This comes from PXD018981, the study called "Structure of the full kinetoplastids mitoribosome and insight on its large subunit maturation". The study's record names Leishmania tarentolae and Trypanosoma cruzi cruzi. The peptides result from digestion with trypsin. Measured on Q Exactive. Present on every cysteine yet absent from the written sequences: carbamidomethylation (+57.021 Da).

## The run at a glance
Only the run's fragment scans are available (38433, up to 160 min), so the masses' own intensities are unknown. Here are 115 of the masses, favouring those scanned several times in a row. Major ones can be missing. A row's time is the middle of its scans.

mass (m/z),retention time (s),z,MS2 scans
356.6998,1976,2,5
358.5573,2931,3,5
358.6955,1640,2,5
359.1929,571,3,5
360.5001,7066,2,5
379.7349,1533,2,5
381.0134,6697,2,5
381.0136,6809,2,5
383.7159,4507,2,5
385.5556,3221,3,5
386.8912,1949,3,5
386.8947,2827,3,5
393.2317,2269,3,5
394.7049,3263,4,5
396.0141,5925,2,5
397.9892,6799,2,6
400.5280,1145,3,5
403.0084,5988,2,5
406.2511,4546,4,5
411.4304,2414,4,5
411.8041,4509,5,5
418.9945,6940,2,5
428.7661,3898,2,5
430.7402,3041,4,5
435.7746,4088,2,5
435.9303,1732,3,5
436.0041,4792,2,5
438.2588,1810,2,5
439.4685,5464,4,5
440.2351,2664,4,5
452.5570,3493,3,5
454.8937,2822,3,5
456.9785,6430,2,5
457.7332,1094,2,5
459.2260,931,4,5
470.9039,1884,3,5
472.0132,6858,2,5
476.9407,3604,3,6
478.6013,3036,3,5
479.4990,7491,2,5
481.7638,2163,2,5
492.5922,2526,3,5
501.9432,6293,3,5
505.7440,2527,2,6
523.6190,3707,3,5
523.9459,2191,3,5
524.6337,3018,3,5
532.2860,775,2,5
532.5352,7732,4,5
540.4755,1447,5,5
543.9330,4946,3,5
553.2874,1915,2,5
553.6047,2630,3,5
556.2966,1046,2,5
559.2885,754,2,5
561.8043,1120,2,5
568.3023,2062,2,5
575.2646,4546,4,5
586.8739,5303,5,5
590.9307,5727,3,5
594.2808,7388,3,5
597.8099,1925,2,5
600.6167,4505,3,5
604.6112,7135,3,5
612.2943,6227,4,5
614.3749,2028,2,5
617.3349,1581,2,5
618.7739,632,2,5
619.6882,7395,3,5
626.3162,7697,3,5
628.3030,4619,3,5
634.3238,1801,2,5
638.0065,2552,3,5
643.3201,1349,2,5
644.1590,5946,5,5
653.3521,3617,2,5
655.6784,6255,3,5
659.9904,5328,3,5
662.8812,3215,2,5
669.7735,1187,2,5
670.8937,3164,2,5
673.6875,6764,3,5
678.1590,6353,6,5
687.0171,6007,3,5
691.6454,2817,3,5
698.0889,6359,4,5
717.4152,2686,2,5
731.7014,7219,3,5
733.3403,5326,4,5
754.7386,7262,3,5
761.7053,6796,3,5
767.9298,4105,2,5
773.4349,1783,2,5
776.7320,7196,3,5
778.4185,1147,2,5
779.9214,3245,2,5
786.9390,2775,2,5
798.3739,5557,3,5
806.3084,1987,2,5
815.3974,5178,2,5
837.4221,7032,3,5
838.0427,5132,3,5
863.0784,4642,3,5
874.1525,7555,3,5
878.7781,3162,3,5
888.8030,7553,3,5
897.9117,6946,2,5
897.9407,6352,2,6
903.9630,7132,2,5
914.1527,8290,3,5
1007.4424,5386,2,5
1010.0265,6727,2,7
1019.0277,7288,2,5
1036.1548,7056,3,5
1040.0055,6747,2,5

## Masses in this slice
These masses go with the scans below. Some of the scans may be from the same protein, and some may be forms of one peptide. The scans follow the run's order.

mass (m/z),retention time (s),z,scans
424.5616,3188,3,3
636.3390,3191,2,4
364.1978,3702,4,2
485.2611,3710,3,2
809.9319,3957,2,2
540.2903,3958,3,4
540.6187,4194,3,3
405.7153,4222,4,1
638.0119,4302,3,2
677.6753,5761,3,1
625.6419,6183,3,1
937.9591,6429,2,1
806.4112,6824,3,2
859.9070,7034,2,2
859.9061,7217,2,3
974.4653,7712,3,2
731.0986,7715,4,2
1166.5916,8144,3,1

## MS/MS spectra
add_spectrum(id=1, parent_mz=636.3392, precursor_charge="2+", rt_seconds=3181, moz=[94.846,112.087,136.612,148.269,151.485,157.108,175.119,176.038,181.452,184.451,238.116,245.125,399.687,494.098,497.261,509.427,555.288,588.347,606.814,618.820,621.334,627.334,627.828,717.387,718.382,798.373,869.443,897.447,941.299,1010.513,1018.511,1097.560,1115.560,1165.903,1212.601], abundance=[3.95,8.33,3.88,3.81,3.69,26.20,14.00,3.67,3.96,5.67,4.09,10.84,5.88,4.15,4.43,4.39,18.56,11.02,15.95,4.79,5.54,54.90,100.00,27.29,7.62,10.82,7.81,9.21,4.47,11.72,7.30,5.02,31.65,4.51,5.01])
Best hit: RPSVDENVISR - 99%
Protein: Uncharacterized protein (Tc00.1047053511445.130, Q4DIY1, Trypanosoma cruzi)
Fragment assignments: p-NH3^2 (627.828); p-H2O^2 (627.334); y10 (1115.560); y6 (717.387); y1-H2O (157.108); b5 (555.288); y1 (175.119); b9 (1010.513); y5 (588.347); y2-NH3 (245.125); b7 (798.373); b8 (897.447); imm(R-NH3) (112.087); a8 (869.443); y9 (1018.511); b7^2 (399.687); b10 (1097.560); b9-NH3^2 (497.261)

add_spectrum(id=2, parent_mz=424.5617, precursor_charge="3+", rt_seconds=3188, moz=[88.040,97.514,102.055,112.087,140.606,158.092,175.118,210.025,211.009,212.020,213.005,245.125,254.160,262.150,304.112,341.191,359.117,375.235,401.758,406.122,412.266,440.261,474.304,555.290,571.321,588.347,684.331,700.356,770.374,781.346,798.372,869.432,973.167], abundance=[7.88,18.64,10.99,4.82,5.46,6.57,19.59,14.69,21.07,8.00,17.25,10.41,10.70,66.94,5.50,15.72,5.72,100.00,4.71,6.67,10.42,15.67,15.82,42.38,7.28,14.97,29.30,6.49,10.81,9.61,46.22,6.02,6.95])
The same neutral mass as scan 1, in a different charge state and at about the same time. The peaks in common include scan 1's b5, b7, y1 and y5.
Best hit: RPSVDENVISR - 99%
Protein: Uncharacterized protein (Tc00.1047053511445.130, Q4DIY1, Trypanosoma cruzi)
Fragment assignments: y3 (375.235); y2 (262.150); b7 (798.372); b5 (555.290); b6 (684.331); y1 (175.118); y4 (474.304); b3 (341.191); b4 (440.261); y5 (588.347); imm(E) (102.055); a7 (770.374); b2 (254.160); a4 (412.266); y2-NH3 (245.125); b7-NH3 (781.346); imm(D) (88.040); y5-NH3 (571.321); y1-NH3 (158.092); y6-NH3 (700.356); internal DEN (359.117); imm(R-NH3) (112.087)

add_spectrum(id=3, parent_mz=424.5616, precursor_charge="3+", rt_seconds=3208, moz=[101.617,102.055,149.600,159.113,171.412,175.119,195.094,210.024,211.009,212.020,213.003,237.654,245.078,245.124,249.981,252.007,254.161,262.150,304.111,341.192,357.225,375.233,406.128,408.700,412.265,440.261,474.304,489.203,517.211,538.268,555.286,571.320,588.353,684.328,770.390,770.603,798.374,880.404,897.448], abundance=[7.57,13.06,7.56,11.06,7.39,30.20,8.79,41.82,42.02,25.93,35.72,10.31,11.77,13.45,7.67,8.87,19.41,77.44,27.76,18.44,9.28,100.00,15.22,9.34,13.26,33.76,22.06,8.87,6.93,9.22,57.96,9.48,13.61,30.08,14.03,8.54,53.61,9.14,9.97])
The same precursor as scan 2 and at about the same time. Shared peaks include that scan's b5, b6, b7, y1, y2, y3, y4 and y5.
Best hit: RPSVDENVISR - 99%
Protein: Uncharacterized protein (Tc00.1047053511445.130, Q4DIY1, Trypanosoma cruzi)
Fragment assignments: y3 (375.233); y2 (262.150); b5 (555.286); b7 (798.374); b4 (440.261); y1 (175.119); b6 (684.328); y4 (474.304); b2 (254.161); b3 (341.192); y5 (588.353); y2-NH3 (245.124); a4 (412.265); imm(E) (102.055); internal DE (245.078); y4^2 (237.654); b8 (897.448); y5-NH3 (571.320); y3-H2O (357.225); b5-NH3 (538.268); b8-NH3 (880.404)

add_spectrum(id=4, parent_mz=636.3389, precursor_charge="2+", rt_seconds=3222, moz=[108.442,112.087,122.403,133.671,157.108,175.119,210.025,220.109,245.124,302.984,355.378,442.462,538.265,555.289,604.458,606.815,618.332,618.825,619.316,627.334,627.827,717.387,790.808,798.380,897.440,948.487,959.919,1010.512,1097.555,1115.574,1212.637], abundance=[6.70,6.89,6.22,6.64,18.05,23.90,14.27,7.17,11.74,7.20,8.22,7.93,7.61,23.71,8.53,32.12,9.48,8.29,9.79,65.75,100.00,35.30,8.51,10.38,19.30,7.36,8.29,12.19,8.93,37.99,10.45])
The same neutral mass as scan 2, in a different charge state. Shared peaks include scan 2's b5, b7 and y1.
Best hit: RPSVDENVISR - 99%
Protein: Uncharacterized protein (Tc00.1047053511445.130, Q4DIY1, Trypanosoma cruzi)
Fragment assignments: p-NH3^2 (627.827); p-H2O^2 (627.334); y10 (1115.574); y6 (717.387); y1 (175.119); b5 (555.289); b8 (897.440); y1-H2O (157.108); b9 (1010.512); y2-NH3 (245.124); b7 (798.380); b10 (1097.555); b5-NH3 (538.265); imm(R-NH3) (112.087)

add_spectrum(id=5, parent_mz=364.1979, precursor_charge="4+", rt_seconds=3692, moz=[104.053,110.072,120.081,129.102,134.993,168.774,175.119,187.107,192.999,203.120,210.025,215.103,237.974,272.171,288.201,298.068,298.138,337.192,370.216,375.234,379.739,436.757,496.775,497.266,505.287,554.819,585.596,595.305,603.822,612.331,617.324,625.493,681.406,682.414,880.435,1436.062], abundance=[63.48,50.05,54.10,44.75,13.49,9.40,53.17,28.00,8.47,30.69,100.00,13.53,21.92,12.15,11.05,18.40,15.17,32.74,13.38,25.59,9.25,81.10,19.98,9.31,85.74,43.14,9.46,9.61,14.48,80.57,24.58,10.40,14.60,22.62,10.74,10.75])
Best hit: MVDVHNRNISLR - 99%
Protein: Uncharacterized protein (Tc00.1047053511445.130, Q4DIY1, Trypanosoma cruzi)
Fragment assignments: y8^2 (505.287); y7^2 (436.757); y10^2 (612.331); imm(M) (104.053); y1 (175.119); imm(H) (110.072); y9^2 (554.819); y8^3 (337.192); a2 (203.120); internal VD-CO (187.107); y3 (375.234); y8-NH3^2 (496.775); y10-NH3^2 (603.822); internal VD (215.103); y9^3 (370.216); y2 (288.201); y6^2 (379.739)

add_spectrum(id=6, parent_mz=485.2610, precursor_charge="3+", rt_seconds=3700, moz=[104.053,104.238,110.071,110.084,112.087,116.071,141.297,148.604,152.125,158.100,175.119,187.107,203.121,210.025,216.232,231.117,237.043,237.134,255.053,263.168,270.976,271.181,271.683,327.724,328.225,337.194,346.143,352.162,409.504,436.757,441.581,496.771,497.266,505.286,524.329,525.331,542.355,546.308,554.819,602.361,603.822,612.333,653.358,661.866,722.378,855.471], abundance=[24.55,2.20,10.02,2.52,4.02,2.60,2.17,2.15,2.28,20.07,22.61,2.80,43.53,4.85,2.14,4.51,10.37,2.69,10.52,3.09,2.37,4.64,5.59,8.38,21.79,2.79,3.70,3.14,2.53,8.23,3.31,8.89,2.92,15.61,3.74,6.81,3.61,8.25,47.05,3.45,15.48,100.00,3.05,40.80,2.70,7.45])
The same neutral mass as scan 5, at another charge and at about the same time. Shared peaks include that scan's y1, y7^2, y8^2, y9^2 and y10^2.
Best hit: MVDVHNRNISLR - 99%
Protein: Uncharacterized protein (Tc00.1047053511445.130, Q4DIY1, Trypanosoma cruzi)
Fragment assignments: y10^2 (612.333); y9^2 (554.819); a2 (203.121); y11^2 (661.866); imm(M) (104.053); y1 (175.119); y8^2 (505.286); y10-NH3^2 (603.822); imm(H) (110.071); y8-NH3^2 (496.771); y9-NH3^2 (546.308); y7^2 (436.757); b2 (231.117); imm(R-NH3) (112.087); b3 (346.143); y5 (602.361); y11^3 (441.581); internal DVH (352.162); y11-NH3^2 (653.358); internal VH (237.134)

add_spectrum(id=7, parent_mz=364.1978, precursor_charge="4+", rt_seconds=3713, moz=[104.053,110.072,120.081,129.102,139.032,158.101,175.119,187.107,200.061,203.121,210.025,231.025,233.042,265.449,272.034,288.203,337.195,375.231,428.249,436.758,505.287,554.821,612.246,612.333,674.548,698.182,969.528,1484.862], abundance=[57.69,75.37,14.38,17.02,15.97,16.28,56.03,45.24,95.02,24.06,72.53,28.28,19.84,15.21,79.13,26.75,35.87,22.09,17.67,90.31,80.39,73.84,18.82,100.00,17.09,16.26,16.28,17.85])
The same precursor as scan 5 and at about the same time. Shared peaks include scan 5's y1, y2, y3, y7^2, y8^2, y8^3, y9^2 and y10^2.
Best hit: MVDVHNRNISLR - 99%
Protein: Uncharacterized protein (Tc00.1047053511445.130, Q4DIY1, Trypanosoma cruzi)
Fragment assignments: y10^2 (612.333); y7^2 (436.758); y8^2 (505.287); imm(H) (110.072); y9^2 (554.821); imm(M) (104.053); y1 (175.119); y8^3 (337.195); y2 (288.203); a2 (203.121); y3 (375.231); internal NISL (428.249)

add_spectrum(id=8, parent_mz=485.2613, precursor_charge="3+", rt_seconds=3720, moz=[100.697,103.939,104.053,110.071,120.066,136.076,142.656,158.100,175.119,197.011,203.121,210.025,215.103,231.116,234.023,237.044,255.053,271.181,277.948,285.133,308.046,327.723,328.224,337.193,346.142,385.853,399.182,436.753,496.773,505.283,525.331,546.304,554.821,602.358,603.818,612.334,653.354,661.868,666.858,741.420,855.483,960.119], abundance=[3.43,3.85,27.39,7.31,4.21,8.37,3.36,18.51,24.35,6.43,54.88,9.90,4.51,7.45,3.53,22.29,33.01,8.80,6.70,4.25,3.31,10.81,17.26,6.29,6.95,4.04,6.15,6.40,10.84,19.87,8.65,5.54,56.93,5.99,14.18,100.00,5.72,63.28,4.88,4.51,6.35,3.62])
Same neutral mass as scan 7, in a different charge state and at about the same time. Recurring here: scan 7's y1, y7^2, y8^2, y9^2 and y10^2.
Best hit: MVDVHNRNISLR - 99%
Protein: Uncharacterized protein (Tc00.1047053511445.130, Q4DIY1, Trypanosoma cruzi)
Fragment assignments: y10^2 (612.334); y11^2 (661.868); y9^2 (554.821); a2 (203.121); imm(M) (104.053); y1 (175.119); y8^2 (505.283); y10-NH3^2 (603.818); y8-NH3^2 (496.773); y2-NH3 (271.181); b2 (231.116); imm(H) (110.071); b3 (346.142); y7^2 (436.753); y7-NH3 (855.483); y5 (602.358); y11-NH3^2 (653.354); y9-NH3^2 (546.304); internal VD (215.103)

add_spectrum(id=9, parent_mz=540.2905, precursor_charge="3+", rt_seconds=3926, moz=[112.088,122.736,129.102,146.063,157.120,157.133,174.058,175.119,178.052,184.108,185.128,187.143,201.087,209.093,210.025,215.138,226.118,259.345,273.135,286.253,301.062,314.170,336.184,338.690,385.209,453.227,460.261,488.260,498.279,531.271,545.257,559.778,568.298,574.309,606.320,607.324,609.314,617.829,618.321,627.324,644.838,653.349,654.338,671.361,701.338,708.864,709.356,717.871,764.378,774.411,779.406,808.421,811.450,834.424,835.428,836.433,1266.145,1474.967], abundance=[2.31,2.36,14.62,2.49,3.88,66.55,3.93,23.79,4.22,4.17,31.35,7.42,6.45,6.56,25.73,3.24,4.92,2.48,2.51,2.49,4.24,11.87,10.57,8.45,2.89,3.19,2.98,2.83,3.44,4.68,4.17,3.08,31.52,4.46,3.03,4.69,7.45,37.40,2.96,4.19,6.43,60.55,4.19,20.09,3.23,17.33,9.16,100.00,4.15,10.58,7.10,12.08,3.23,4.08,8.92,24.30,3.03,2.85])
Best hit: ALEAVGNRHPNWVR - 99%
Protein: Uncharacterized protein (Tc00.1047053511445.130, Q4DIY1, Trypanosoma cruzi)
Fragment assignments: y12^2 (717.871); a2 (157.133); y11^2 (653.349); y10^2 (617.829); y9^2 (568.298); b2 (185.128); y1 (175.119); y5 (671.361); y12-H2O^2 (708.864); y6 (808.421); b3 (314.170); y13^2 (774.411); y5^2 (336.184); y12-NH3^2 (709.356); y10-NH3^2 (609.314); internal EA (201.087); y11-NH3^2 (644.838); y8-NH3^2 (531.271); y4 (574.309); y5-NH3 (654.338); y9-NH3^2 (559.778); b4 (385.209); imm(R-NH3) (112.088)

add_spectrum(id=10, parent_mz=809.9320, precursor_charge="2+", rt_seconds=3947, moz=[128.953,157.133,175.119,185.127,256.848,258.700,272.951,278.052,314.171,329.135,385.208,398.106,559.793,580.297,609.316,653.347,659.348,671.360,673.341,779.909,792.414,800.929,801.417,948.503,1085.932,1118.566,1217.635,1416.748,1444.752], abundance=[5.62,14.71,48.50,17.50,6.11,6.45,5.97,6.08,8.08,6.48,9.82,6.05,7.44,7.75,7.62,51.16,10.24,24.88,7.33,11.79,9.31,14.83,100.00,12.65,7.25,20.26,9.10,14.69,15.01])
Same neutral mass as scan 9, at another charge and at about the same time. Recurring here: that scan's b2, b3, b4, y1, y5 and y11^2.
Best hit: ALEAVGNRHPNWVR - 99%
Protein: Uncharacterized protein (Tc00.1047053511445.130, Q4DIY1, Trypanosoma cruzi)
Fragment assignments: p-NH3^2 (801.417); y11^2 (653.347); y1 (175.119); y5 (671.360); y9-NH3 (1118.566); b2 (185.127); b13 (1444.752); p-H2O^2 (800.929); a2 (157.133); a13 (1416.748); b9 (948.503); b4 (385.208); y10-NH3 (1217.635); b3 (314.171); b11^2 (580.297); y10-NH3^2 (609.316); b12^2 (673.341)

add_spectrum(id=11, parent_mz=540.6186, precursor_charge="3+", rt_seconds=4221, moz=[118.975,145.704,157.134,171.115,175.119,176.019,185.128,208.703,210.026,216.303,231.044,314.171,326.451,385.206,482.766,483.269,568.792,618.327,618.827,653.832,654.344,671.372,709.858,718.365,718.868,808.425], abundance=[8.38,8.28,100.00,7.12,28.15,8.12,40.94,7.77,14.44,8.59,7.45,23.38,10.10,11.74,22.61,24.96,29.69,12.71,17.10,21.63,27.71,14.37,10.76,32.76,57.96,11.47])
Compared with scan 9, the neutral mass is about 0.98 Da heavier. Recurring here: that scan's b2, b3, b4, y1, y5 and y6. Shifted by that mass, divided by the ion's charge: that scan's y9^2 to 568.792, y10^2 to 618.327, y11^2 to 653.832, y12^2 to 718.365.
Best hit: ALEAVGN(+0.98)RHPNWVR - 98%
Protein: Uncharacterized protein (Tc00.1047053511445.130, Q4DIY1, Trypanosoma cruzi)
Fragment assignments: a2 (157.134); b2 (185.128); y12^2 (718.365); y9^2 (568.792); y1 (175.119); y5-NH3 (654.344); y7^2 M+1 (483.269); b3 (314.171); y7^2 (482.766); y11^2 (653.832); y10^2 M+1 (618.827); y5 (671.372); y10^2 (618.327); b4 (385.206); y6 (808.425); y12-NH3^2 (709.858)

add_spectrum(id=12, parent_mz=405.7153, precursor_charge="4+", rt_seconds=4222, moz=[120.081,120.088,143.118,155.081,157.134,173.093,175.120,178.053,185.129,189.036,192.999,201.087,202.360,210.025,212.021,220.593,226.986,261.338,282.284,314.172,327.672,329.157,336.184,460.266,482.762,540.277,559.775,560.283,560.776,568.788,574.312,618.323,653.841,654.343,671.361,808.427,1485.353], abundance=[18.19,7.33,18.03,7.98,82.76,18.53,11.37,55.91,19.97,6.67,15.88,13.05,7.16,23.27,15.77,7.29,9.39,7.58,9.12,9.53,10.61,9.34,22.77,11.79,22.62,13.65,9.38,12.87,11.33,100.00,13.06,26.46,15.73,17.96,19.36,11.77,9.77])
The same neutral mass as scan 11, in a different charge state and at about the same time. The peaks in common include that scan's b3, y1, y5, y6, y7^2, y9^2, y10^2 and y11^2.
Best hit: ALEAVGN(+0.98)RHPNWVR - 98%
Protein: Uncharacterized protein (Tc00.1047053511445.130, Q4DIY1, Trypanosoma cruzi)
Fragment assignments: y9^2 (568.788); a2 (157.134); y10^2 (618.323); y5^2 (336.184); y7^2 (482.762); b2 (185.129); y5 (671.361); internal EA-CO (173.093); y5-NH3 (654.343); y11^2 (653.841); y8^2 (540.277); y4 (574.312); internal EA (201.087); y9-NH3^2 (560.283); y3 (460.266); y6 (808.427); y1 (175.120); y5-NH3^2 (327.672); b3 (314.172); internal GN(+0.98)R (329.157)

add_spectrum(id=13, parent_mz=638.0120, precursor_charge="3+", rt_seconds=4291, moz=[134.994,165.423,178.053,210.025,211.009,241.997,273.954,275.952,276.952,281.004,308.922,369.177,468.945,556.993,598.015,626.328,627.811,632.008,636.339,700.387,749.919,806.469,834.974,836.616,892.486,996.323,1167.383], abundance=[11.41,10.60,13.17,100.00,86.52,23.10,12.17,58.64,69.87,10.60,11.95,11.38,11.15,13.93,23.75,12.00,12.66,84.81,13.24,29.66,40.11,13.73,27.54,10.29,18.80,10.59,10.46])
Best hit: QDGLVKRPSVDENVISR - 90%
Protein: Uncharacterized protein (Tc00.1047053511445.130, Q4DIY1, Trypanosoma cruzi)
Fragment assignments: p-H2O^3 (632.008); y13^2 (749.919); y12^2 (700.387); y15^2 (834.974); y16^2 (892.486); y14^2 (806.469); y11^2 (636.339)

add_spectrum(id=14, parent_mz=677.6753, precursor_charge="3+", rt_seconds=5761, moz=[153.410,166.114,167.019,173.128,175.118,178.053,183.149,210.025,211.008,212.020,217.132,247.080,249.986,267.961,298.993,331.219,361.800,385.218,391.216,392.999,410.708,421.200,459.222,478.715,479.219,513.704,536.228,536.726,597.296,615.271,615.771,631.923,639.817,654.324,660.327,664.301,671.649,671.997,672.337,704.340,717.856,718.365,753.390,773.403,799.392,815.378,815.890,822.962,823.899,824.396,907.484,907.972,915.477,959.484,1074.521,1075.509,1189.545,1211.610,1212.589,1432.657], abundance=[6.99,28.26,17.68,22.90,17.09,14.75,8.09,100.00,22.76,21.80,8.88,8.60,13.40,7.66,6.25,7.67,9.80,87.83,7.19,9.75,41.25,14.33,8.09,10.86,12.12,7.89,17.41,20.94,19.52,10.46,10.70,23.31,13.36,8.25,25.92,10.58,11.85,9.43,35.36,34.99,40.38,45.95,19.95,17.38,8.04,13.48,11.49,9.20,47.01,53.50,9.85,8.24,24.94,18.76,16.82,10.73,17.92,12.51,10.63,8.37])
Best hit: RLDPN(+0.98)GVPFVDMQTERR - 90%
Protein: Uncharacterized protein (Tc00.1047053511445.130, Q4DIY1, Trypanosoma cruzi)
Fragment assignments: b3 (385.218); y14^2 M+1 (824.396); y14^2 (823.899); y6^2 (410.708); y12^2 (717.856); y5-NH3 (672.337); y2^2 (166.114); b7 (753.390); b5 (597.296); y1 (175.118); y14-NH3^2 (815.378); y10^2 (639.817); b11 (1211.610); p-NH3^3 (671.997); b6 (654.324); y7-H2O^2 (459.222); y2 (331.219)

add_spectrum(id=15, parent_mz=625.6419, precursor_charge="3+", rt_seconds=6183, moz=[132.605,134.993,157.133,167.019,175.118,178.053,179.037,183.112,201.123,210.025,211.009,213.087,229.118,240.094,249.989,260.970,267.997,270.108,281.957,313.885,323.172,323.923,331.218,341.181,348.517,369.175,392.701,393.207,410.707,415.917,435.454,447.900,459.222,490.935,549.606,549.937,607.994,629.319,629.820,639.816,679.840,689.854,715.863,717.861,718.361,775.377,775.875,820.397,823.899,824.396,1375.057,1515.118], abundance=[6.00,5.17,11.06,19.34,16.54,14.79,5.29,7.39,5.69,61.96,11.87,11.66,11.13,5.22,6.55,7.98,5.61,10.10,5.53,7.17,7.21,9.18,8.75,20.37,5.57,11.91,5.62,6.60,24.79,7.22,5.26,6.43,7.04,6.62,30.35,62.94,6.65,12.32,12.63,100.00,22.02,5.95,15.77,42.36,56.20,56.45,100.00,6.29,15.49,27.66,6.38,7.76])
Against scan 14, the neutral mass is about 156.10 Da lighter. Shared peaks include scan 14's y1, y2, y6^2, y10^2, y12^2 and y14^2. Moved by the same mass: scan 14's b3 to 229.118 (b2 here).
Best hit: LDPN(+0.98)GVPFVDMQTERR - 75%
Protein: Uncharacterized protein (Tc00.1047053511445.130, Q4DIY1, Trypanosoma cruzi), if the peptide is right
Fragment assignments: y10^2 (639.816); y13^2 M+1 (775.875); y13^2 (775.377); y12^2 M+1 (718.361); y12^2 (717.861); y14^3 (549.606); y14^2 M+1 (824.396); y6^2 (410.707); y1 (175.118); y14^2 (823.899); internal PN(+0.98)GV (369.175); b2 (229.118); internal PN(+0.98)G (270.108); y2 (331.218); internal PFVD (459.222); a2 (201.123)

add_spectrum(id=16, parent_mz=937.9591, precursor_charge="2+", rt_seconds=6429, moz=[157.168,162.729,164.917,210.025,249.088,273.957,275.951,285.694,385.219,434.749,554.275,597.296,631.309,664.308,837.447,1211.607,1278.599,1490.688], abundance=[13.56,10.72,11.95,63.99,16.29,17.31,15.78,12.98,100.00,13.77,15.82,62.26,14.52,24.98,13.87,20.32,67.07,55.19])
Against scan 14, this peptide measures about 156.10 Da lighter. Shared peaks include that scan's b3, b5 and b11.
Best hit: RLDPN(+0.98)GVPFVDMQTER - 60%
Protein: Uncharacterized protein (Tc00.1047053511445.130, Q4DIY1, Trypanosoma cruzi), if the peptide is right
Fragment assignments: b3 (385.219); y11 (1278.599); b5 (597.296); y13 (1490.688); y5 (664.308); b11 (1211.607)

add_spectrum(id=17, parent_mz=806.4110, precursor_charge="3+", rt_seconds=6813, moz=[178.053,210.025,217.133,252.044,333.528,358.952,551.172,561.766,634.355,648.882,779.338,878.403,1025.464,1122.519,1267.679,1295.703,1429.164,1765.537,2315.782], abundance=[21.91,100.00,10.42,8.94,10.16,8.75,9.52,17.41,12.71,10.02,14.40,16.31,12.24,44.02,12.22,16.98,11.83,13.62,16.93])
Best hit: VSDLKRLDPN(+0.98)GVPFVDMQTER - 60%
Protein: Uncharacterized protein (Tc00.1047053511445.130, Q4DIY1, Trypanosoma cruzi), if the peptide is right
Fragment assignments: y9 (1122.519); y9^2 (561.766); b12 (1295.703); y7 (878.403); y6 (779.338); y8 (1025.464)

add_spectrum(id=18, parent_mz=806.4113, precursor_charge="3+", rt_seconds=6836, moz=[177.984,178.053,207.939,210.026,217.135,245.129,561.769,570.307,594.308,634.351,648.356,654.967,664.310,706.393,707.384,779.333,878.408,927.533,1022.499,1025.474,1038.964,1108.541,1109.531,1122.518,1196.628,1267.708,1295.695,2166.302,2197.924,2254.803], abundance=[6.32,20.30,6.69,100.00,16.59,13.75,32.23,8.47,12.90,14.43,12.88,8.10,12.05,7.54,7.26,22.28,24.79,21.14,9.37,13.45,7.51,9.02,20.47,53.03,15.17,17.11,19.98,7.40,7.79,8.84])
Best hit: VSDLKRLDPN(+0.98)GVPFVDMQTER - 85%
Protein: Uncharacterized protein (Tc00.1047053511445.130, Q4DIY1, Trypanosoma cruzi)
Fragment assignments: y9 (1122.518); y9^2 (561.769); y7 (878.408); y6 (779.333); b8 (927.533); b12 (1295.695); a12 (1267.708); internal PF-CO (217.135); b11 (1196.628); internal PF (245.129); y8 (1025.474); b12^2 (648.356); y5 (664.310); b10^2 (570.307)

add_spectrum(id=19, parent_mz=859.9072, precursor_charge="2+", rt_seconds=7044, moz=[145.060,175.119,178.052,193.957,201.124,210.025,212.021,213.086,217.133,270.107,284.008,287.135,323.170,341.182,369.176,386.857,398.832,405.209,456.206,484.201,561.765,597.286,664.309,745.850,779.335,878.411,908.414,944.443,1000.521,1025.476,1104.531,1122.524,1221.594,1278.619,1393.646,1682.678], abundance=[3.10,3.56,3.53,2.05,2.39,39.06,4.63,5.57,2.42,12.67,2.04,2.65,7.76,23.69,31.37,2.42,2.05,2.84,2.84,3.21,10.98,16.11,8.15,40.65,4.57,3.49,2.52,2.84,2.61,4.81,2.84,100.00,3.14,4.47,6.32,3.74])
Compared with scan 18, this peptide measures about 698.41 Da lighter. Shared peaks include that scan's y5, y6, y7, y8, y9 and y9^2. Shifted by that mass: scan 18's b12 to 597.286 (b6 here).
Best hit: LDPN(+0.98)GVPFVDMQTER - 99%
Protein: Uncharacterized protein (Tc00.1047053511445.130, Q4DIY1, Trypanosoma cruzi)
Fragment assignments: y9 (1122.524); y13^2 (745.850); internal PN(+0.98)GV (369.176); b6 (597.286); internal PN(+0.98)G (270.107); y9^2 (561.765); y5 (664.309); y12 (1393.646); internal DP (213.086); y8 (1025.476); y6 (779.335); y11 (1278.619); y1 (175.119); y7 (878.411); y10 (1221.594); y3 (405.209); y2-NH3 (287.135); a2 (201.124)

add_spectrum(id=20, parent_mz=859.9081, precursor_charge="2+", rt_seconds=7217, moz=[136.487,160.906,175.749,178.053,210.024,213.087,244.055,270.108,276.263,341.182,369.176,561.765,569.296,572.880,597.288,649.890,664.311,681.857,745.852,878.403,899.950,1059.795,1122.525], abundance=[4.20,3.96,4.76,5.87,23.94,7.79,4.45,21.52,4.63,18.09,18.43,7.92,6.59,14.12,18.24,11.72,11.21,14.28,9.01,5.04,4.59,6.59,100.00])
Same precursor as scan 19, but 3 min later. Recurring here: scan 19's b6, y5, y7, y9, y9^2 and y13^2.
Best hit: LDPN(+0.98)GVPFVDMQTER - 65%
Protein: Uncharacterized protein (Tc00.1047053511445.130, Q4DIY1, Trypanosoma cruzi), if the peptide is right
Fragment assignments: y9 (1122.525); internal PN(+0.98)G (270.108); internal PN(+0.98)GV (369.176); b6 (597.288); y5 (664.311); y13^2 (745.852); y9^2 (561.765); internal DP (213.087); a6 (569.296); y7 (878.403)

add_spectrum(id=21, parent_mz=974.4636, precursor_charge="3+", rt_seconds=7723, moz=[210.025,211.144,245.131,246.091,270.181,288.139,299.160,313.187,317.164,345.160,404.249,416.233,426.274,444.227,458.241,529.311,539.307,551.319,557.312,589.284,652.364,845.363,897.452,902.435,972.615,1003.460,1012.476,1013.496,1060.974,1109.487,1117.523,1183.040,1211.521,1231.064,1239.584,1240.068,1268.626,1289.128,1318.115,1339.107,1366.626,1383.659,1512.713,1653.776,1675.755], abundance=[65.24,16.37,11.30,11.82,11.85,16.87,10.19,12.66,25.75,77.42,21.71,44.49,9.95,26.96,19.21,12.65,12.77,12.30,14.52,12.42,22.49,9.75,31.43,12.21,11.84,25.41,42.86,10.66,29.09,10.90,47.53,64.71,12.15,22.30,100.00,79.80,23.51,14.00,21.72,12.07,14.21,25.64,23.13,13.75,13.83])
Best hit: VGMGVLMLDSDKYEDQKDNMTFGSIK - 99%
Protein: Uncharacterized protein (Tc00.1047053511445.130, Q4DIY1, Trypanosoma cruzi)
Fragment assignments: y21^2 (1239.584); b4 (345.160); y20^2 (1183.040); y19^2 (1117.523); a5 (416.233); y9 (1012.476); y8 (897.452); y18^2 (1060.974); b5 (444.227); a4 (317.164); y12 (1383.659); y17^2 (1003.460); y11 (1268.626); y13 (1512.713); y6 (652.364); y21-NH3^2 (1231.064); y4 (404.249); b3 (288.139); b6 (557.312); y12-NH3 (1366.626); y22^2 (1289.128); y14 (1675.755); b15 (1653.776); b6-H2O (539.307); y5 (551.319); y15^2 (902.435); internal GVL (270.181); internal NM (246.091); internal LM (245.131)

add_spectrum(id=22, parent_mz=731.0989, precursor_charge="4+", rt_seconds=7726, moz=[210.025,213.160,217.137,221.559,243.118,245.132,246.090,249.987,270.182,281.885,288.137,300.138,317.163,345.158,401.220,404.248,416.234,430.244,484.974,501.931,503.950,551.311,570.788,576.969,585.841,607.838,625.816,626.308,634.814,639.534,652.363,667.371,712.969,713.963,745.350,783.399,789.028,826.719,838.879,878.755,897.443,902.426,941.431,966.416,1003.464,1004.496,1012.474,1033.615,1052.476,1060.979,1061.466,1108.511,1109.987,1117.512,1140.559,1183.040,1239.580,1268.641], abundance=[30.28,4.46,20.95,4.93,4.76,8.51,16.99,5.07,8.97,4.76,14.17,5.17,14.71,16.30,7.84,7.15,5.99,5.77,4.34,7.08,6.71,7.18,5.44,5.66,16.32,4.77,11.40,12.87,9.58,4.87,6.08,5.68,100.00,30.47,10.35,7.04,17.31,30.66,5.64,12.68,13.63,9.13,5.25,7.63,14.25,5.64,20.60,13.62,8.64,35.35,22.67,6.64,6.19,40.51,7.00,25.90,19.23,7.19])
The same neutral mass as scan 21, in a different charge state and at about the same time. The peaks in common include scan 21's y9, y11, y15^2, y17^2, y18^2, y19^2, y20^2 and y21^2.
Best hit: VGMGVLMLDSDKYEDQKDNMTFGSIK - 99%
Protein: Uncharacterized protein (Tc00.1047053511445.130, Q4DIY1, Trypanosoma cruzi)
Fragment assignments: y19^2 (1117.512); y18^2 (1060.979); y21^3 (826.719); y20^2 (1183.040); b19-NH3^2 (1061.466); internal LM-CO (217.137); y9 (1012.474); y21^2 (1239.580); y20^3 (789.028); internal NM (246.090); b4 (345.158); a4 (317.163); y17^2 (1003.464); b3 (288.137); y8 (897.443); y11-NH3^2 (626.308); y23^3 (878.755); y11-H2O^2 (625.816); y19^3 (745.350); y11^2 (634.814); y15^2 (902.426); internal GVL (270.182); y18-NH3^2 (1052.476); internal LM (245.132); internal MGVL (401.220); y11 (1268.641); y5 (551.311); y4 (404.248); y7 (783.399); y10 (1140.559); y19-H2O^2 (1108.511); y6 (652.363); y10^2 (570.788); y25^3 (941.431); internal VL (213.160)

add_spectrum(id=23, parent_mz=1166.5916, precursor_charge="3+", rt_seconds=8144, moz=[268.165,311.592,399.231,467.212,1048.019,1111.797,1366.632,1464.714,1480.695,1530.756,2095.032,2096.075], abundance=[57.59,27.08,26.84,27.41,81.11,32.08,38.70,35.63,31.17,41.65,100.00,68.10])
Best hit: IGPIGVESFQFNIPTEVGFVEHYNNLEYKR isolated at M+1 - 60%
Protein: Uncharacterized protein (Tc00.1047053511445.130, Q4DIY1, Trypanosoma cruzi), if the peptide is right
Fragment assignments: y17 (2095.032); y17^2 (1048.019); b3 (268.165); y11 (1464.714); y24^2 (1480.695)

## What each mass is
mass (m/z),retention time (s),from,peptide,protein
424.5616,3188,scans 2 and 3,RPSVDENVISR,Uncharacterized protein (Q4DIY1)
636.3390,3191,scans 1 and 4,RPSVDENVISR,Uncharacterized protein (Q4DIY1)
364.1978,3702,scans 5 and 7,MVDVHNRNISLR,Uncharacterized protein (Q4DIY1)
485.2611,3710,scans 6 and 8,MVDVHNRNISLR,Uncharacterized protein (Q4DIY1)
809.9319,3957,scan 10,ALEAVGNRHPNWVR,Uncharacterized protein (Q4DIY1)
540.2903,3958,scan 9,ALEAVGNRHPNWVR,Uncharacterized protein (Q4DIY1)
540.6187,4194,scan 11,ALEAVGN(+0.98)RHPNWVR,Uncharacterized protein (Q4DIY1)
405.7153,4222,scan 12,ALEAVGN(+0.98)RHPNWVR,Uncharacterized protein (Q4DIY1)
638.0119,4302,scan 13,QDGLVKRPSVDENVISR,Uncharacterized protein (Q4DIY1)
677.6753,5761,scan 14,RLDPN(+0.98)GVPFVDMQTERR,Uncharacterized protein (Q4DIY1)
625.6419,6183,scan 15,LDPN(+0.98)GVPFVDMQTERR (uncertain),"Uncharacterized protein (Q4DIY1), if the peptide is right"
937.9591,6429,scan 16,RLDPN(+0.98)GVPFVDMQTER (uncertain),"Uncharacterized protein (Q4DIY1), if the peptide is right"
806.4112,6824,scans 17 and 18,VSDLKRLDPN(+0.98)GVPFVDMQTER,Uncharacterized protein (Q4DIY1)
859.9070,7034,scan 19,LDPN(+0.98)GVPFVDMQTER,Uncharacterized protein (Q4DIY1)
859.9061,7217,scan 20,LDPN(+0.98)GVPFVDMQTER (uncertain),"Uncharacterized protein (Q4DIY1), if the peptide is right"
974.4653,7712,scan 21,VGMGVLMLDSDKYEDQKDNMTFGSIK,Uncharacterized protein (Q4DIY1)
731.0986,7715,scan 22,VGMGVLMLDSDKYEDQKDNMTFGSIK,Uncharacterized protein (Q4DIY1)
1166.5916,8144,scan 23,IGPIGVESFQFNIPTEVGFVEHYNNLEYKR isolated at M+1 (uncertain),"Uncharacterized protein (Q4DIY1), if the peptide is right"

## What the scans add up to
- Scans 1, 2, 3, 4, 5, 6, 7, 8, 9, 10, 11, 12, 13, 14, 18, 19, 21 and 22: 8 peptides of Uncharacterized protein (Tc00.1047053511445.130, Q4DIY1, Trypanosoma cruzi). These scans cover residues 583-613, 697-708, 711-732 and 741-766 of its 874 residues. Scans 15, 16, 17, 20 and 23 may belong here too.